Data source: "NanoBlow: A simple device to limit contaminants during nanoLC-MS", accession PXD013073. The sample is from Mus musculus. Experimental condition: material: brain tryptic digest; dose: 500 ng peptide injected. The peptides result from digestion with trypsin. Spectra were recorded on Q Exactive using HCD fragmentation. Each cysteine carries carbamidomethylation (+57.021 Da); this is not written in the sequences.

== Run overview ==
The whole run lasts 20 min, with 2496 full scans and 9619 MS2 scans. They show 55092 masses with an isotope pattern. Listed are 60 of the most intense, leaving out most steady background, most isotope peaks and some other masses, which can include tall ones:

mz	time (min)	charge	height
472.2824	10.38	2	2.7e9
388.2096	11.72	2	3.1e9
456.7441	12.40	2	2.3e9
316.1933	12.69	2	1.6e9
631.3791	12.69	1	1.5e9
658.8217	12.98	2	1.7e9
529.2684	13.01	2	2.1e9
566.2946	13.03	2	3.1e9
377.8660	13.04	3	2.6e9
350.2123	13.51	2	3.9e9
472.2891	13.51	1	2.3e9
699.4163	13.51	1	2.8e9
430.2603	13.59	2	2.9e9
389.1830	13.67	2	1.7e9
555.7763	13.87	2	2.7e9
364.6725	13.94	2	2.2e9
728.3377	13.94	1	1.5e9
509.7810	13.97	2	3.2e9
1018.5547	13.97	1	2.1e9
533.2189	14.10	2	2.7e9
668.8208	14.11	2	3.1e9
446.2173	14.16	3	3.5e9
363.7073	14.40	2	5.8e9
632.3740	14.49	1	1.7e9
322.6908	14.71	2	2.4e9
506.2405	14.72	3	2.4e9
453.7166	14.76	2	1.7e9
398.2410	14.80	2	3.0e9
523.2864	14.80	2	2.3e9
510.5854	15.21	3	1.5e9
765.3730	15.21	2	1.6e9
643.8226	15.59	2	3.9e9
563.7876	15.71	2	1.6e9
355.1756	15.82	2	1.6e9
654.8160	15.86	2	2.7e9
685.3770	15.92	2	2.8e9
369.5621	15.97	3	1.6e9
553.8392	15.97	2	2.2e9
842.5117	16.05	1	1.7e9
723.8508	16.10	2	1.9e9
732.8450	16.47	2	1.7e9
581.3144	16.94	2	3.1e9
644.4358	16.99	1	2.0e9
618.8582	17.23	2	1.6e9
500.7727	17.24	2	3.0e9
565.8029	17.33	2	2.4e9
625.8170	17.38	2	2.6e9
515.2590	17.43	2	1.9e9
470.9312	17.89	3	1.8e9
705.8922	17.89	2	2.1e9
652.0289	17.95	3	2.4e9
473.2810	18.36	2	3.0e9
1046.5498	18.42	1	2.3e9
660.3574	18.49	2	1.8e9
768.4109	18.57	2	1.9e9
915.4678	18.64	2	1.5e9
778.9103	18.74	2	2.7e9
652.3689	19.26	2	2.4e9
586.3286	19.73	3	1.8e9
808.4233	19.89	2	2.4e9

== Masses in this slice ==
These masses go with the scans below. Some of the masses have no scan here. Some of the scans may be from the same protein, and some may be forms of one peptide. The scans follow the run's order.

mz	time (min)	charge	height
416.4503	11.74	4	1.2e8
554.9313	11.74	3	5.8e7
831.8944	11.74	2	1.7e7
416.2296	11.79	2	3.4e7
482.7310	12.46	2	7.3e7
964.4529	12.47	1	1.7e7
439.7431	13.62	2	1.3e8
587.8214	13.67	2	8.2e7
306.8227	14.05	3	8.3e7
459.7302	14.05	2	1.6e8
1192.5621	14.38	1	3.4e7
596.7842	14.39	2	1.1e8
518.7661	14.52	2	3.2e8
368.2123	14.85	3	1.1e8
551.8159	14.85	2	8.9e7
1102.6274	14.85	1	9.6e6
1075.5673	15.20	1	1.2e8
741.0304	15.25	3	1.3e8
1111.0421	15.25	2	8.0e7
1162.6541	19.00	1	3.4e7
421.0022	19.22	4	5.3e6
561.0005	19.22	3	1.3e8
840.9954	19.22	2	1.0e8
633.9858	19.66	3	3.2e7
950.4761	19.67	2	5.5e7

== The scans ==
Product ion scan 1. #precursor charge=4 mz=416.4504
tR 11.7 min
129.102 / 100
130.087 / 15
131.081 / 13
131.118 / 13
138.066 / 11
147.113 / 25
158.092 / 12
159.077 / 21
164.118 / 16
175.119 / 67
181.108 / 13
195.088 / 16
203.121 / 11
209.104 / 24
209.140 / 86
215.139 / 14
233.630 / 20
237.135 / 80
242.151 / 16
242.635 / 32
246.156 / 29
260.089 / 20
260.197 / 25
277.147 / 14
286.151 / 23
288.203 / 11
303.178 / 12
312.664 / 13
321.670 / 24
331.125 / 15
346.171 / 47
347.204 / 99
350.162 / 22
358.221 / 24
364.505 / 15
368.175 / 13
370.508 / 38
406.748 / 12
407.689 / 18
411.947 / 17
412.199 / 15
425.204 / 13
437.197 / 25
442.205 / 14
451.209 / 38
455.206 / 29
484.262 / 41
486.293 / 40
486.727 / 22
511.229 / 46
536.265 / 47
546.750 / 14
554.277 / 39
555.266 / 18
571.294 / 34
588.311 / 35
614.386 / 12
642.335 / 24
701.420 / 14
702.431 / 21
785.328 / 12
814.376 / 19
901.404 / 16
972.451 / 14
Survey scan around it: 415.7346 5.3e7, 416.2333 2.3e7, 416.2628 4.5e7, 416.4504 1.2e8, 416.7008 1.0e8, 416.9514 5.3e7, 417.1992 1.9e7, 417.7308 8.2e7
Top candidate: HVMSVHASGDASHTAR
Confidence: 0.99
Alternative assignments: none in contention
From: Band 4.1-like protein 3 (Epb41l3, Q9WV92)
Matched peaks: 131.081 is int(AS-CO), 158.092 is y1-NH3, 159.077 is int(AS), 175.119 is y1, 181.108 is int(HA-CO), 209.104 is int(HA), 209.140 is a2, 233.630 is y4-H2O 2+, 237.135 is b2, 242.635 is y4 2+, 246.156 is y2, 260.089 is int(SGD), 277.147 is y5-H2O 2+, 286.151 is y5 2+, 312.664 is y6-H2O 2+, 321.670 is y6 2+, 331.125 is int(ASGD), 346.171 is b6 2+, 347.204 is y3, 350.162 is b3-H2O, 368.175 is b3, 370.508 is y11 3+, 407.689 is y8 2+, 411.947 is precursor-H2O 4+, 412.199 is precursor-H2O 4+ iso1, 425.204 is b8 2+, 437.197 is b4-H2O, 442.205 is y9-H2O 2+, 451.209 is y9 2+, 455.206 is b4, 484.262 is y4, 486.727 is y10 2+, 511.229 is b10 2+, 536.265 is b5-H2O, 546.750 is b11 2+, 554.277 is b5, 571.294 is y5, 642.335 is y6, 814.376 is y8, 901.404 is y9, 972.451 is y10

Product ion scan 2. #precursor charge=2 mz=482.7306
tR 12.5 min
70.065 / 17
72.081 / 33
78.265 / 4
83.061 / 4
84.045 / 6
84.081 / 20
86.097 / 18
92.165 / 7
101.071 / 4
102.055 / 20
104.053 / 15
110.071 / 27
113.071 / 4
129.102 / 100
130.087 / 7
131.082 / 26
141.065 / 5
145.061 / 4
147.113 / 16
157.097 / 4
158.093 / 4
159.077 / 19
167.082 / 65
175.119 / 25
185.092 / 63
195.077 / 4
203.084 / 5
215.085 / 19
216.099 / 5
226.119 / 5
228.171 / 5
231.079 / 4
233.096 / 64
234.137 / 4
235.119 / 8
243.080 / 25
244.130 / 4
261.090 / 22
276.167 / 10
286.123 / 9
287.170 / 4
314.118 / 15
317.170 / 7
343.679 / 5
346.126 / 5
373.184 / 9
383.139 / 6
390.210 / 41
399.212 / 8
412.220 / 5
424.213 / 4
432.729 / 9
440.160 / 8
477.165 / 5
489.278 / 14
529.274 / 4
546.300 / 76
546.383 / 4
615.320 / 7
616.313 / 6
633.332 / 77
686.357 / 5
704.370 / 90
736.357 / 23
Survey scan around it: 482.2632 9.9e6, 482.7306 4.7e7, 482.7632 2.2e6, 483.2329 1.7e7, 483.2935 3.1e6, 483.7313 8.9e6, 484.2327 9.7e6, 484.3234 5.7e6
Top candidate: EMASGVNTR
Confidence: 0.99
Alternative assignments: none in contention
From: V-type proton ATPase 116 kDa subunit a 1 (Atp6v0a1, Q9Z1G4)
Matched peaks: 72.081 is Imm-V, 84.045 is Imm-E-H2O, 102.055 is a1, 104.053 is Imm-M, 129.102 is int(GV-CO), 131.082 is int(AS-CO), 141.065 is int(AS-H2O), 145.061 is int(SG), 157.097 is int(GV), 158.093 is y1-NH3, 159.077 is int(AS), 175.119 is y1, 203.084 is int(MA), 216.099 is int(NT), 226.119 is int(SGV-H2O), 233.096 is a2, 243.080 is b2-H2O, 244.130 is int(SGV), 261.090 is b2, 276.167 is y2, 314.118 is b3-H2O, 317.170 is y6 2+, 373.184 is y3-NH3, 390.210 is y3, 489.278 is y4, 529.274 is y5-NH3, 546.300 is y5, 615.320 is y6-H2O, 633.332 is y6, 686.357 is y7-H2O, 704.370 is y7

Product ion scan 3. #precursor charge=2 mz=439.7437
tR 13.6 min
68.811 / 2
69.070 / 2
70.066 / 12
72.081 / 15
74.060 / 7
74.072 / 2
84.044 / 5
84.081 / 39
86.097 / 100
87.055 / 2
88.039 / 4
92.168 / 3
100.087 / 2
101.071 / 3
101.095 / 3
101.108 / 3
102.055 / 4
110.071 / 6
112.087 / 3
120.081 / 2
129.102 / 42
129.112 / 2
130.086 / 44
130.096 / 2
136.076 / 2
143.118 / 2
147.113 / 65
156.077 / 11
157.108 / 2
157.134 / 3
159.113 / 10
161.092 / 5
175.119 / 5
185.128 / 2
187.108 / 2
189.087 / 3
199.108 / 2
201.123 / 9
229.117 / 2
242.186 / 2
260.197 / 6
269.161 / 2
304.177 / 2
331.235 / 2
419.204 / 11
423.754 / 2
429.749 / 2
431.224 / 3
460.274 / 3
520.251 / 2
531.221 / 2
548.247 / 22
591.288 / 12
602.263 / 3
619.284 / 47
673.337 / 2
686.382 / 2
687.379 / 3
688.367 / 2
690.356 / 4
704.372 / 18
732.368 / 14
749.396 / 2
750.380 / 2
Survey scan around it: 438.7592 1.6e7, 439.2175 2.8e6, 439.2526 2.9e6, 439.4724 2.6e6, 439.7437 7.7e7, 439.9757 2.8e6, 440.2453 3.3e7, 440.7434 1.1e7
Top candidate: RFDEAIK
Confidence: 0.99
Alternative assignments: none in contention
From: ATP-dependent 6-phosphofructokinase, muscle type (Pfkm, P47857)
Matched peaks: 84.044 is Imm-E-H2O, 84.081 is Imm-K-NH3, 86.097 is Imm-L/I, 88.039 is Imm-D, 101.108 is Imm-K, 102.055 is Imm-E, 112.087 is Imm-R-NH3, 120.081 is Imm-F, 129.102 is y1-H2O, 129.112 is a1, 130.086 is y1-NH3, 147.113 is y1, 157.134 is int(AI-CO), 185.128 is int(AI), 242.186 is y2-H2O, 260.197 is y2, 304.177 is b2, 331.235 is y3, 419.204 is b3, 431.224 is precursor-NH3 2+, 460.274 is y4, 520.251 is a4, 531.221 is b4-NH3, 548.247 is b4, 591.288 is a5, 602.263 is b5-NH3, 619.284 is b5, 704.372 is a6, 732.368 is b6

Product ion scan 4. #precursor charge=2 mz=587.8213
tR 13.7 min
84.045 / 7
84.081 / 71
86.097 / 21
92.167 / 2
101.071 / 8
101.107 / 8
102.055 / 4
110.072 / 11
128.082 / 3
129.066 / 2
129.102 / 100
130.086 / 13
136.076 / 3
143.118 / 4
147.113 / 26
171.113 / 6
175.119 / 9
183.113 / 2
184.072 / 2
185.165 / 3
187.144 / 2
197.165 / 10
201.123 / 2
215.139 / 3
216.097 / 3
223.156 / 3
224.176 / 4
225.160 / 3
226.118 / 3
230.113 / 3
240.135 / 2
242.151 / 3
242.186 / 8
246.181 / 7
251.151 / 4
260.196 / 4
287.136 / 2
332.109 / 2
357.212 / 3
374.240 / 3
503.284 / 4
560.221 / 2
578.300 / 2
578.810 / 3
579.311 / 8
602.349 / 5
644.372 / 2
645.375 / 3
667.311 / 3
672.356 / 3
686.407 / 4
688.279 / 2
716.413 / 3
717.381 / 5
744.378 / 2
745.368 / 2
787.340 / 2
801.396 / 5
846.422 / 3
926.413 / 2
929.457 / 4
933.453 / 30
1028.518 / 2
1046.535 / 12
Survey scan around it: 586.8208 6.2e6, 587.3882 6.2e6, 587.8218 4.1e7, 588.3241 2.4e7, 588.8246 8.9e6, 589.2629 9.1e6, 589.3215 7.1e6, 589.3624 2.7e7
Top candidate: KLSEDVEQVK
Confidence: 0.99
Alternative assignments: none in contention
From: Syntaxin-1B (Stx1b, P61264)
Matched peaks: 84.045 is Imm-E-H2O, 84.081 is Imm-K-NH3, 86.097 is Imm-L/I, 101.071 is Imm-Q, 101.107 is a1, 102.055 is Imm-E, 129.102 is y1-H2O, 130.086 is y1-NH3, 147.113 is y1, 224.176 is b2-H2O, 225.160 is b2-NH3, 242.186 is b2, 246.181 is y2, 332.109 is int(SED), 357.212 is y3-NH3, 374.240 is y3, 503.284 is y4, 578.810 is precursor-H2O 2+, 579.311 is precursor-NH3 2+, 602.349 is y5, 672.356 is b6, 717.381 is y6, 801.396 is b7, 846.422 is y7, 929.457 is b8, 933.453 is y8, 1028.518 is b9, 1046.535 is y9

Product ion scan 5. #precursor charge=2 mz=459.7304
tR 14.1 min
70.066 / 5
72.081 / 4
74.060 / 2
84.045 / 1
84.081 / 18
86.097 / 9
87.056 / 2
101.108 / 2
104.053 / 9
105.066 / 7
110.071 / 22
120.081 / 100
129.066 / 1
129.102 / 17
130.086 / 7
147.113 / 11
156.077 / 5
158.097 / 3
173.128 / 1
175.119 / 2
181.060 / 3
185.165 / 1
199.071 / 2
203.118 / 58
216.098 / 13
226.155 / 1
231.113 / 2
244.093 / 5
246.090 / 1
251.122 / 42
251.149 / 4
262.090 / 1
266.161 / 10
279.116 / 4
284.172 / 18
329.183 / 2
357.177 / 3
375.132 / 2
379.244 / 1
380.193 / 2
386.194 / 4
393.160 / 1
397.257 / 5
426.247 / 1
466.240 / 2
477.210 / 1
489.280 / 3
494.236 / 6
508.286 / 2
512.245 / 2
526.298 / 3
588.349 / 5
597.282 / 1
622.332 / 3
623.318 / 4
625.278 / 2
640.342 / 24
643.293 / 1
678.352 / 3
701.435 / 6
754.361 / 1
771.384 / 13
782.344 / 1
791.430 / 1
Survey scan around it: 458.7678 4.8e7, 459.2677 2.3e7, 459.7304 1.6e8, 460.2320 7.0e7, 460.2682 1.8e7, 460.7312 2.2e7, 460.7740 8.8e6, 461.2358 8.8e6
Top candidate: FMNELHK
Confidence: 0.99
Alternative assignments: none in contention
From: Synaptotagmin-1 (Syt1, P46096)
Matched peaks: 84.045 is Imm-E-H2O, 84.081 is Imm-K-NH3, 86.097 is Imm-L/I, 87.056 is Imm-N, 101.108 is Imm-K, 104.053 is Imm-M, 110.071 is Imm-H, 120.081 is Imm-F, 129.102 is y1-H2O, 130.086 is y1-NH3, 147.113 is y1, 216.098 is int(NE-CO), 244.093 is int(NE), 246.090 is int(MN), 251.122 is a2, 251.149 is int(LH), 266.161 is y2-H2O, 279.116 is b2, 284.172 is y2, 357.177 is int(NEL), 375.132 is int(MNE), 379.244 is y3-H2O, 380.193 is int(ELH), 386.194 is y6 2+, 393.160 is b3, 397.257 is y3, 494.236 is int(NELH), 508.286 is y4-H2O, 526.298 is y4, 622.332 is y5-H2O, 623.318 is y5-NH3, 640.342 is y5, 754.361 is y6-NH3, 771.384 is y6

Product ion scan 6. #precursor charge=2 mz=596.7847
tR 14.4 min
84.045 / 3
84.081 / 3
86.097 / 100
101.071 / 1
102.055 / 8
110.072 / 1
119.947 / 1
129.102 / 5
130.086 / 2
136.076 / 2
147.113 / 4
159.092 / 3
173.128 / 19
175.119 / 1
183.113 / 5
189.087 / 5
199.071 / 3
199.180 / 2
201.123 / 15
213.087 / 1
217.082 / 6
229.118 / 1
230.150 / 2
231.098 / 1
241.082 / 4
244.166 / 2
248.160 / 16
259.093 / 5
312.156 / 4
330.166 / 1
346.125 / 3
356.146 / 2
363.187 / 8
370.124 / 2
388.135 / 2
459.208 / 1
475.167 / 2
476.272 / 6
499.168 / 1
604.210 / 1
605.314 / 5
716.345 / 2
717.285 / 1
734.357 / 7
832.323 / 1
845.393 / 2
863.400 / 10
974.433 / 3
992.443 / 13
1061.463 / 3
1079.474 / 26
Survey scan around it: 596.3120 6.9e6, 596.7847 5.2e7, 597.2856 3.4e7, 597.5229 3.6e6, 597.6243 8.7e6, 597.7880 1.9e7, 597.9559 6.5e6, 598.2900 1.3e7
Top candidate: ISEEEELDTK
Confidence: 0.99
Alternative assignments: none in contention
From: Astrocytic phosphoprotein PEA-15 (Pea15, Q62048)
Matched peaks: 84.045 is Imm-E-H2O, 84.081 is Imm-K-NH3, 86.097 is Imm-L/I, 102.055 is Imm-E, 129.102 is y1-H2O, 130.086 is y1-NH3, 147.113 is y1, 173.128 is a2, 183.113 is b2-H2O, 189.087 is int(SE-CO), 199.071 is int(SE-H2O), 201.123 is b2, 217.082 is int(SE), 229.118 is int(LD), 230.150 is y2-H2O, 231.098 is int(EE-CO), 241.082 is int(EE-H2O), 248.160 is y2, 259.093 is int(EE), 312.156 is b3-H2O, 330.166 is b3, 346.125 is int(SEE), 363.187 is y3, 370.124 is int(EEE-H2O), 388.135 is int(EEE), 459.208 is b4, 475.167 is int(SEEE), 476.272 is y4, 605.314 is y5, 716.345 is y6-H2O, 734.357 is y6, 845.393 is y7-H2O, 863.400 is y7, 974.433 is y8-H2O, 992.443 is y8, 1061.463 is y9-H2O, 1079.474 is y9

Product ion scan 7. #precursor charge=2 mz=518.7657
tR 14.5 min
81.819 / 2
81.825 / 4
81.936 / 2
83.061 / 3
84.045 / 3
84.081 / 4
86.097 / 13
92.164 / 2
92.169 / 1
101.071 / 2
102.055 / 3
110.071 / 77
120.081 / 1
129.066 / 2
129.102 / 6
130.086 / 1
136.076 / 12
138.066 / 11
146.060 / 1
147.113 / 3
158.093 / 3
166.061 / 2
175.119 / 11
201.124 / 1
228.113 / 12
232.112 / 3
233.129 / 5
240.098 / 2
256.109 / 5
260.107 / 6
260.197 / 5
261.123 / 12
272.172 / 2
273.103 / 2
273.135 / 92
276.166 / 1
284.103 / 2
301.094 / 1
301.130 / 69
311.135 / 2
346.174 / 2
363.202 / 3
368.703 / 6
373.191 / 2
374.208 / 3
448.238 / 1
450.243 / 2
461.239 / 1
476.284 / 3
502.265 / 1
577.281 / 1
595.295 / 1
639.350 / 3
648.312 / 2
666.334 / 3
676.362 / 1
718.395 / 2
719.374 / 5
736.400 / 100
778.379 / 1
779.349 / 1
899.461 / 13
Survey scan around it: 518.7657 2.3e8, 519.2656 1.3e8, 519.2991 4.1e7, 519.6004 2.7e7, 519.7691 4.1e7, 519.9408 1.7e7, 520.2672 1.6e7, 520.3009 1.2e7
Top candidate: HYPYISTR
Confidence: 0.99
Alternative assignments: none in contention
From: Syntaxin-binding protein 1 (Stxbp1, O08599)
Matched peaks: 86.097 is Imm-L/I, 110.071 is Imm-H, 136.076 is Imm-Y, 158.093 is y1-NH3, 175.119 is y1, 201.124 is int(IS), 233.129 is int(YP-CO), 261.123 is int(YP), 273.135 is a2, 276.166 is y2, 301.130 is b2, 346.174 is y3-NH3, 363.202 is y3, 368.703 is y6 2+, 374.208 is int(PYI), 461.239 is int(PYIS), 476.284 is y4, 639.350 is y5, 718.395 is y6-H2O, 719.374 is y6-NH3, 736.400 is y6, 899.461 is y7

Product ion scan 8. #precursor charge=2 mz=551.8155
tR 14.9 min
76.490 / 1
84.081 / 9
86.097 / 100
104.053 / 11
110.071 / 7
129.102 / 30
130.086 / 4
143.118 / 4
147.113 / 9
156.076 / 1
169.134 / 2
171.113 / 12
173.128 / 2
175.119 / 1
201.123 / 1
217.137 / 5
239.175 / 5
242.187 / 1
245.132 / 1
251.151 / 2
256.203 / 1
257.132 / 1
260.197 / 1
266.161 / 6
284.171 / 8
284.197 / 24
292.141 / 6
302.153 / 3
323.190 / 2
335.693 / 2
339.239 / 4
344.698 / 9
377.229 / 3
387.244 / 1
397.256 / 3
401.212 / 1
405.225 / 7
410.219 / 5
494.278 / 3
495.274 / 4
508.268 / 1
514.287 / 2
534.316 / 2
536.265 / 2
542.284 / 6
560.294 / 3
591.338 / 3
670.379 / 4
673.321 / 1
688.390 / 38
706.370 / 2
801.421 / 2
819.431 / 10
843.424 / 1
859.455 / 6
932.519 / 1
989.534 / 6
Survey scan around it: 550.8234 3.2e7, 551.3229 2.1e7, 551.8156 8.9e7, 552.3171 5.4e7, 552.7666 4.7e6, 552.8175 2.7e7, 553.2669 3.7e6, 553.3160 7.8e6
Top candidate: IGIMPGHIHK
Confidence: 0.99
Alternative assignments: none in contention
From: Succinate--CoA ligase [ADP/GDP-forming] subunit alpha, mitochondrial (Suclg1, Q9WUM5)
Matched peaks: 84.081 is Imm-K-NH3, 86.097 is Imm-L/I, 104.053 is Imm-M, 110.071 is Imm-H, 129.102 is y1-H2O, 130.086 is y1-NH3, 143.118 is a2, 147.113 is y1, 171.113 is b2, 217.137 is int(IM-CO), 245.132 is int(IM), 251.151 is int(HI), 256.203 is a3, 266.161 is y2-H2O, 284.171 is y2, 284.197 is b3, 292.141 is int(PGH), 302.153 is int(GIM), 344.698 is y6 2+, 397.256 is y3, 405.225 is int(PGHI), 410.219 is y7 2+, 494.278 is b5-H2O, 495.274 is y9 2+, 534.316 is y4, 542.284 is int(PGHIH), 591.338 is y5, 688.390 is y6, 706.370 is b7, 819.431 is y7, 932.519 is y8, 989.534 is y9

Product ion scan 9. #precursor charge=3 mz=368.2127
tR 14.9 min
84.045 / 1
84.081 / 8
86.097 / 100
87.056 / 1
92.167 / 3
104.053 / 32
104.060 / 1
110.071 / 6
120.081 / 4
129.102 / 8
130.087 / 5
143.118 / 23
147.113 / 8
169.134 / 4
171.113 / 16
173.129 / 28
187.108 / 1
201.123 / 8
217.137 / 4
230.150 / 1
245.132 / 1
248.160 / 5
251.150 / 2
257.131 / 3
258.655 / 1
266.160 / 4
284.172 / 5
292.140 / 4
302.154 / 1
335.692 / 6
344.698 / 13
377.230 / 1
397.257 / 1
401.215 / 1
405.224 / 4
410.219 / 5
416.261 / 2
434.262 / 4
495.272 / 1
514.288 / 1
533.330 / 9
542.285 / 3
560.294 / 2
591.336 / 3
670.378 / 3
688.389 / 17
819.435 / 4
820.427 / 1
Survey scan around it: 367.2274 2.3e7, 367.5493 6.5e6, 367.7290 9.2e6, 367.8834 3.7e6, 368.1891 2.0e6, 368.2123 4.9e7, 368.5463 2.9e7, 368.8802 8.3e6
Same neutral mass as scan 8, in a different charge state and at about the same time. The peaks in common include scan 8's y2, y3, y5, y6, y6 2+, y7, y7 2+ and y9 2+.
Top candidate: IGIMPGHIHK
Confidence: 0.99
Alternative assignments: none in contention
From: Succinate--CoA ligase [ADP/GDP-forming] subunit alpha, mitochondrial (Suclg1, Q9WUM5)
Matched peaks: 84.081 is Imm-K-NH3, 86.097 is Imm-L/I, 104.053 is Imm-M, 110.071 is Imm-H, 129.102 is y1-H2O, 130.087 is y1-NH3, 143.118 is a2, 147.113 is y1, 171.113 is b2, 217.137 is int(IM-CO), 245.132 is int(IM), 251.150 is int(HI), 266.160 is y2-H2O, 284.172 is y2, 292.140 is int(PGH), 302.154 is int(GIM), 344.698 is y6 2+, 397.257 is y3, 405.224 is int(PGHI), 410.219 is y7 2+, 495.272 is y9 2+, 542.285 is int(PGHIH), 591.336 is y5, 688.389 is y6, 819.435 is y7

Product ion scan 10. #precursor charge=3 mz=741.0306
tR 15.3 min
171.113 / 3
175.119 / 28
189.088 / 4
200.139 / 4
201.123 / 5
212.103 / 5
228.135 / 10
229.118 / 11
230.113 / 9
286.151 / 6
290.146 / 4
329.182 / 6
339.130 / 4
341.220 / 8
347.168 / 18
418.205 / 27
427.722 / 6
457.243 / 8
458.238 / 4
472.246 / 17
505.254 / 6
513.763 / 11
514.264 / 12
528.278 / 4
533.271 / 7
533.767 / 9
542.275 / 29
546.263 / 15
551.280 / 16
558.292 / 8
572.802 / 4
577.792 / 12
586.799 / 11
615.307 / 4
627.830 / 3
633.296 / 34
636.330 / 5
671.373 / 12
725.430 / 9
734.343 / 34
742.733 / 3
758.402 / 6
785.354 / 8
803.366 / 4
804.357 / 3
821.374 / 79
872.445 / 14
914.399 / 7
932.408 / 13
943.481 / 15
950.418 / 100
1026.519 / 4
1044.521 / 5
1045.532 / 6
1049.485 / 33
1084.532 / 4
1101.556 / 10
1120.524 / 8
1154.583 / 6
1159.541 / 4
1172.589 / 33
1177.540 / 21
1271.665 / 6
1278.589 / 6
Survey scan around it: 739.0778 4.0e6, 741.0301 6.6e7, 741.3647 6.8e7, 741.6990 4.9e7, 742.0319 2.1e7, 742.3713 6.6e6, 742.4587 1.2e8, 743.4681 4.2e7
Top candidate: KAEGATLSNATGAVESTSQAGDR
Confidence: 0.99
Alternative assignments: none in contention
From: Protein kinase C and casein kinase substrate in neurons protein 1 (Pacsin1, Q61644)
Matched peaks: 171.113 is int(AV), 175.119 is y1, 189.088 is int(ST), 200.139 is b2, 201.123 is int(LS), 212.103 is int(GAT-H2O), 228.135 is int(GAV), 229.118 is int(VE), 230.113 is int(GAT), 290.146 is y2, 329.182 is b3, 347.168 is y3, 418.205 is y4, 427.722 is b9-H2O 2+, 457.243 is b5, 472.246 is b10 2+, 513.763 is b11-H2O 2+, 514.264 is b11-H2O 2+ iso1, 542.275 is b12-H2O 2+, 546.263 is y5, 551.280 is b12 2+, 558.292 is b6, 577.792 is b13-H2O 2+, 586.799 is b13 2+, 633.296 is y6, 636.330 is b14 2+, 671.373 is b7, 734.343 is y7, 758.402 is b8, 803.366 is y8-H2O, 821.374 is y8, 872.445 is b9, 932.408 is y9-H2O, 943.481 is b10, 950.418 is y9, 1026.519 is b11-H2O, 1049.485 is y10, 1084.532 is b12-NH3, 1101.556 is b12, 1120.524 is y11, 1154.583 is b13-H2O, 1159.541 is y12-H2O, 1172.589 is b13, 1177.540 is y12, 1271.665 is b14, 1278.589 is y13

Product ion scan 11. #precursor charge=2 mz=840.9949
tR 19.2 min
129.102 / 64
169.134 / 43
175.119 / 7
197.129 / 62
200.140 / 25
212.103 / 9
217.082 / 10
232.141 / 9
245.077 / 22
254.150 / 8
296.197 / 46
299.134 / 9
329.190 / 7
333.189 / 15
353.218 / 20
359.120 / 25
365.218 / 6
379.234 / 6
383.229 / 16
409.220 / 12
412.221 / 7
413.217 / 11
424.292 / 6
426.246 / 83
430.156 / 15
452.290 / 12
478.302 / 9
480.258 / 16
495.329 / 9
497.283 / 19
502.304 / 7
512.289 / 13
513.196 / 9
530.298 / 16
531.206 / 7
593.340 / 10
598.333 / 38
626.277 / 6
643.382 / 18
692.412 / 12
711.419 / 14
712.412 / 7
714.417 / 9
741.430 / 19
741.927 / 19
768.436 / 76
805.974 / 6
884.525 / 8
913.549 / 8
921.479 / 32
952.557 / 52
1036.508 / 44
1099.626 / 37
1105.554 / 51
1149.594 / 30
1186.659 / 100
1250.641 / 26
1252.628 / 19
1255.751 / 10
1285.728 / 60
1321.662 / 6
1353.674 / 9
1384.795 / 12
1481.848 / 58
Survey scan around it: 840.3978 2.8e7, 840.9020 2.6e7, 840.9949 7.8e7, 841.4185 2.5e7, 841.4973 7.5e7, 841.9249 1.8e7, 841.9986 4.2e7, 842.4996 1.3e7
Top candidate: AKPVVSFIAGITAPPGR
Confidence: 0.95
Alternative assignments: none in contention
From: Succinate--CoA ligase [ADP/GDP-forming] subunit alpha, mitochondrial (Suclg1, Q9WUM5)
Matched peaks: 169.134 is int(PV-CO), 175.119 is y1, 197.129 is int(PV), 200.140 is b2, 232.141 is y2, 296.197 is int(PVV), 329.190 is y3, 379.234 is b4-NH3, 383.229 is int(PVVS), 409.220 is y4-NH3, 424.292 is int(KPVV), 426.246 is y4, 478.302 is b5-NH3, 480.258 is y5-NH3, 495.329 is b5, 497.283 is y5, 530.298 is int(PVVSF), 598.333 is y6, 643.382 is int(PVVSFI), 711.419 is y7, 741.430 is y15 2+, 741.927 is y15 2+ iso1, 768.436 is y8, 913.549 is b9, 952.557 is y10, 1099.626 is y11, 1186.659 is y12, 1255.751 is b13, 1285.728 is y13, 1384.795 is y14, 1481.848 is y15

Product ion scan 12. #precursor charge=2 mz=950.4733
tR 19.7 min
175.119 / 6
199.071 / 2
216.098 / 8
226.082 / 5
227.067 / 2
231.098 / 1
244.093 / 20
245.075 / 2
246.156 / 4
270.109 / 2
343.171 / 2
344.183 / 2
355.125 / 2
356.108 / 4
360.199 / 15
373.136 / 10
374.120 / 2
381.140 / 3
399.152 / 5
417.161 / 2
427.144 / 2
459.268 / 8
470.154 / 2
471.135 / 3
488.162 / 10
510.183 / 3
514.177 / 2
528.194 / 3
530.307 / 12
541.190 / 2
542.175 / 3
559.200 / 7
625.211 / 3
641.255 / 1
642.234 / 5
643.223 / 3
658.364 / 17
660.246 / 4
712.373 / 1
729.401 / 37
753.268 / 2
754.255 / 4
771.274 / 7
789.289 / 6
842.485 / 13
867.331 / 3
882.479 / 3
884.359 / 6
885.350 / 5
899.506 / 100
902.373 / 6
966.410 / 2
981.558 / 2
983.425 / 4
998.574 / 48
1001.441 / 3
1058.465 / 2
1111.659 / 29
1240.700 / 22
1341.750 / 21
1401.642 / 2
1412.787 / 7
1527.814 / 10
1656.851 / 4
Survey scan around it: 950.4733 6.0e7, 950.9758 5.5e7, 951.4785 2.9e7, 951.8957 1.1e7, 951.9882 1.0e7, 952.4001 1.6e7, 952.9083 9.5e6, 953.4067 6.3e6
Top candidate: NEEDATELVGLAQAVNAR
Confidence: 0.99
Alternative assignments: none in contention
From: Ubiquitin-like modifier-activating enzyme 1 (Uba1, Q02053)
Matched peaks: 175.119 is y1, 216.098 is a2, 226.082 is b2-H2O, 227.067 is b2-NH3, 231.098 is int(TE), 244.093 is b2, 245.075 is int(ED), 246.156 is y2, 343.171 is y3-NH3, 344.183 is int(TEL), 355.125 is b3-H2O, 356.108 is b3-NH3, 360.199 is y3, 373.136 is b3, 374.120 is int(EED), 417.161 is int(EDAT), 459.268 is y4, 470.154 is b4-H2O, 471.135 is b4-NH3, 488.162 is b4, 530.307 is y5, 541.190 is b5-H2O, 542.175 is b5-NH3, 559.200 is b5, 642.234 is b6-H2O, 643.223 is b6-NH3, 658.364 is y6, 660.246 is b6, 712.373 is y7-NH3, 729.401 is y7, 771.274 is b7-H2O, 789.289 is b7, 842.485 is y8, 882.479 is y9-NH3, 884.359 is b8-H2O, 885.350 is b8-NH3, 899.506 is y9, 902.373 is b8, 983.425 is b9-H2O, 998.574 is y10, 1001.441 is b9, 1058.465 is b10, 1111.659 is y11, 1240.700 is y12, 1341.750 is y13, 1412.787 is y14, 1527.814 is y15, 1656.851 is y16

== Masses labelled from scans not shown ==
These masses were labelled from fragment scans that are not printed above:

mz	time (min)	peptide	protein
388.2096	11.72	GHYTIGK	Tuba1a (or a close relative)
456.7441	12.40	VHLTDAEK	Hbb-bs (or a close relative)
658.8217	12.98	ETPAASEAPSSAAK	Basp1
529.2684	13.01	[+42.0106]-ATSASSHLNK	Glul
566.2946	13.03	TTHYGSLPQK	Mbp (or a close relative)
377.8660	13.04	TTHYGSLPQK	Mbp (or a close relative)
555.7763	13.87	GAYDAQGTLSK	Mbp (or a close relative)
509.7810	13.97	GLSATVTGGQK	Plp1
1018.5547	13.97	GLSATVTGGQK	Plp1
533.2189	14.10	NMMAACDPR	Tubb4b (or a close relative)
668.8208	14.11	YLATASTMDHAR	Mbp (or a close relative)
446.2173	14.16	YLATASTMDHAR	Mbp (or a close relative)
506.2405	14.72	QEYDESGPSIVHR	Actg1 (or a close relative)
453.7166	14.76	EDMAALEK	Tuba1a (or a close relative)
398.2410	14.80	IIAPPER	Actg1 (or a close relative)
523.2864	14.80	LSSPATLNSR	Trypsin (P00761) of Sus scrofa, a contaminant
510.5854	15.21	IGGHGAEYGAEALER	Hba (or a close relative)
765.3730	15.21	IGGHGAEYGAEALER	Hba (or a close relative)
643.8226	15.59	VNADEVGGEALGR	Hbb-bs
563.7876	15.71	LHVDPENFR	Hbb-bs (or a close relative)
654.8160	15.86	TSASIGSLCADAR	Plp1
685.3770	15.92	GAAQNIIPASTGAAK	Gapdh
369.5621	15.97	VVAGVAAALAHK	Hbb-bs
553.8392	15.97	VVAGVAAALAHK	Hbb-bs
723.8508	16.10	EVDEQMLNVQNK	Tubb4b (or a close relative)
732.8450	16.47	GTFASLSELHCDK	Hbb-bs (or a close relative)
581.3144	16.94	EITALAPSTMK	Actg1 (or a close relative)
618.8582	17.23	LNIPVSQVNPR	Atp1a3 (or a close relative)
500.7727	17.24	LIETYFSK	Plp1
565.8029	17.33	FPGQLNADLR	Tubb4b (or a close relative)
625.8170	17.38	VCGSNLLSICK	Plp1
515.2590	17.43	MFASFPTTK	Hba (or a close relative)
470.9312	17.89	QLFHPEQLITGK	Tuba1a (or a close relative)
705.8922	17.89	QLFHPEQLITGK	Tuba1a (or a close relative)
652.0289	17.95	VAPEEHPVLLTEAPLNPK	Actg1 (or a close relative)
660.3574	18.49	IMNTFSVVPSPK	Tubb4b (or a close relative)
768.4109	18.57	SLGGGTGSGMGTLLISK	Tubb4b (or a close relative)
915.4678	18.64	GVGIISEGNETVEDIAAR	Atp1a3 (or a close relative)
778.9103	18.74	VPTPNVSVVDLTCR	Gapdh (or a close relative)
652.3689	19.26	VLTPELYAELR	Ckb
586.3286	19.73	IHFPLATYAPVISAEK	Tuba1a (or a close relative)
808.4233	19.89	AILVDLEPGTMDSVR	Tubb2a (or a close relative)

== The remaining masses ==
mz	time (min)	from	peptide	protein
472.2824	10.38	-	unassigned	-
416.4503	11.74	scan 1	HVMSVHASGDASHTAR	Epb41l3
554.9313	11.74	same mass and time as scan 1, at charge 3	HVMSVHASGDASHTAR	Epb41l3
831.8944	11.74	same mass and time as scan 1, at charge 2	HVMSVHASGDASHTAR	Epb41l3
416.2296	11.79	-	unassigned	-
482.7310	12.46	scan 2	EMASGVNTR	Atp6v0a1
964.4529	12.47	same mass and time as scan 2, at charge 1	EMASGVNTR	Atp6v0a1
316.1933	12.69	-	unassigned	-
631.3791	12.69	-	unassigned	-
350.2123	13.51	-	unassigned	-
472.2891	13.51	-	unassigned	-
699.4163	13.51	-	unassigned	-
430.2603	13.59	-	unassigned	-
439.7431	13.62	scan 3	RFDEAIK	Pfkm
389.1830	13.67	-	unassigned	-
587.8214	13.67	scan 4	KLSEDVEQVK	Stx1b
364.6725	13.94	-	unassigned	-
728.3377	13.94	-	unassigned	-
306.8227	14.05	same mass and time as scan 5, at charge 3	FMNELHK	Syt1
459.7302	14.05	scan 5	FMNELHK	Syt1
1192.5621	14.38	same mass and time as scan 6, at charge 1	ISEEEELDTK	Pea15
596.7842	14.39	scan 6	ISEEEELDTK	Pea15
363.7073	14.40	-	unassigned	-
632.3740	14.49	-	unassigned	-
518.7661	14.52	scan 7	HYPYISTR	Stxbp1
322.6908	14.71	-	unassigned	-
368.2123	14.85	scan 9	IGIMPGHIHK	Suclg1
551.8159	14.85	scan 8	IGIMPGHIHK	Suclg1
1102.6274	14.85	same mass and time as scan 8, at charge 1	IGIMPGHIHK	Suclg1
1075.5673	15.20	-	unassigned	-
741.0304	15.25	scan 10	KAEGATLSNATGAVESTSQAGDR	Pacsin1
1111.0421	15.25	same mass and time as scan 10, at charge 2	KAEGATLSNATGAVESTSQAGDR	Pacsin1
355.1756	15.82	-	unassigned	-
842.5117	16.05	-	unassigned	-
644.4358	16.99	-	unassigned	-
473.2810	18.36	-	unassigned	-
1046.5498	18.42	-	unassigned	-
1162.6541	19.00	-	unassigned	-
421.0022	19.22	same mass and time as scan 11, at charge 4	AKPVVSFIAGITAPPGR	Suclg1
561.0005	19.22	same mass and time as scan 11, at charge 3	AKPVVSFIAGITAPPGR	Suclg1
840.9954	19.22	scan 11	AKPVVSFIAGITAPPGR	Suclg1
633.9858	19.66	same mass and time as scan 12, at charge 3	NEEDATELVGLAQAVNAR	Uba1
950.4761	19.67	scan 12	NEEDATELVGLAQAVNAR	Uba1

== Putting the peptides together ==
- Scans 8, 9 and 11: 2 peptides of Succinate--CoA ligase [ADP/GDP-forming] subunit alpha, mitochondrial (Suclg1, Q9WUM5). These scans cover residues 183-192 and 279-295 of its 346 residues.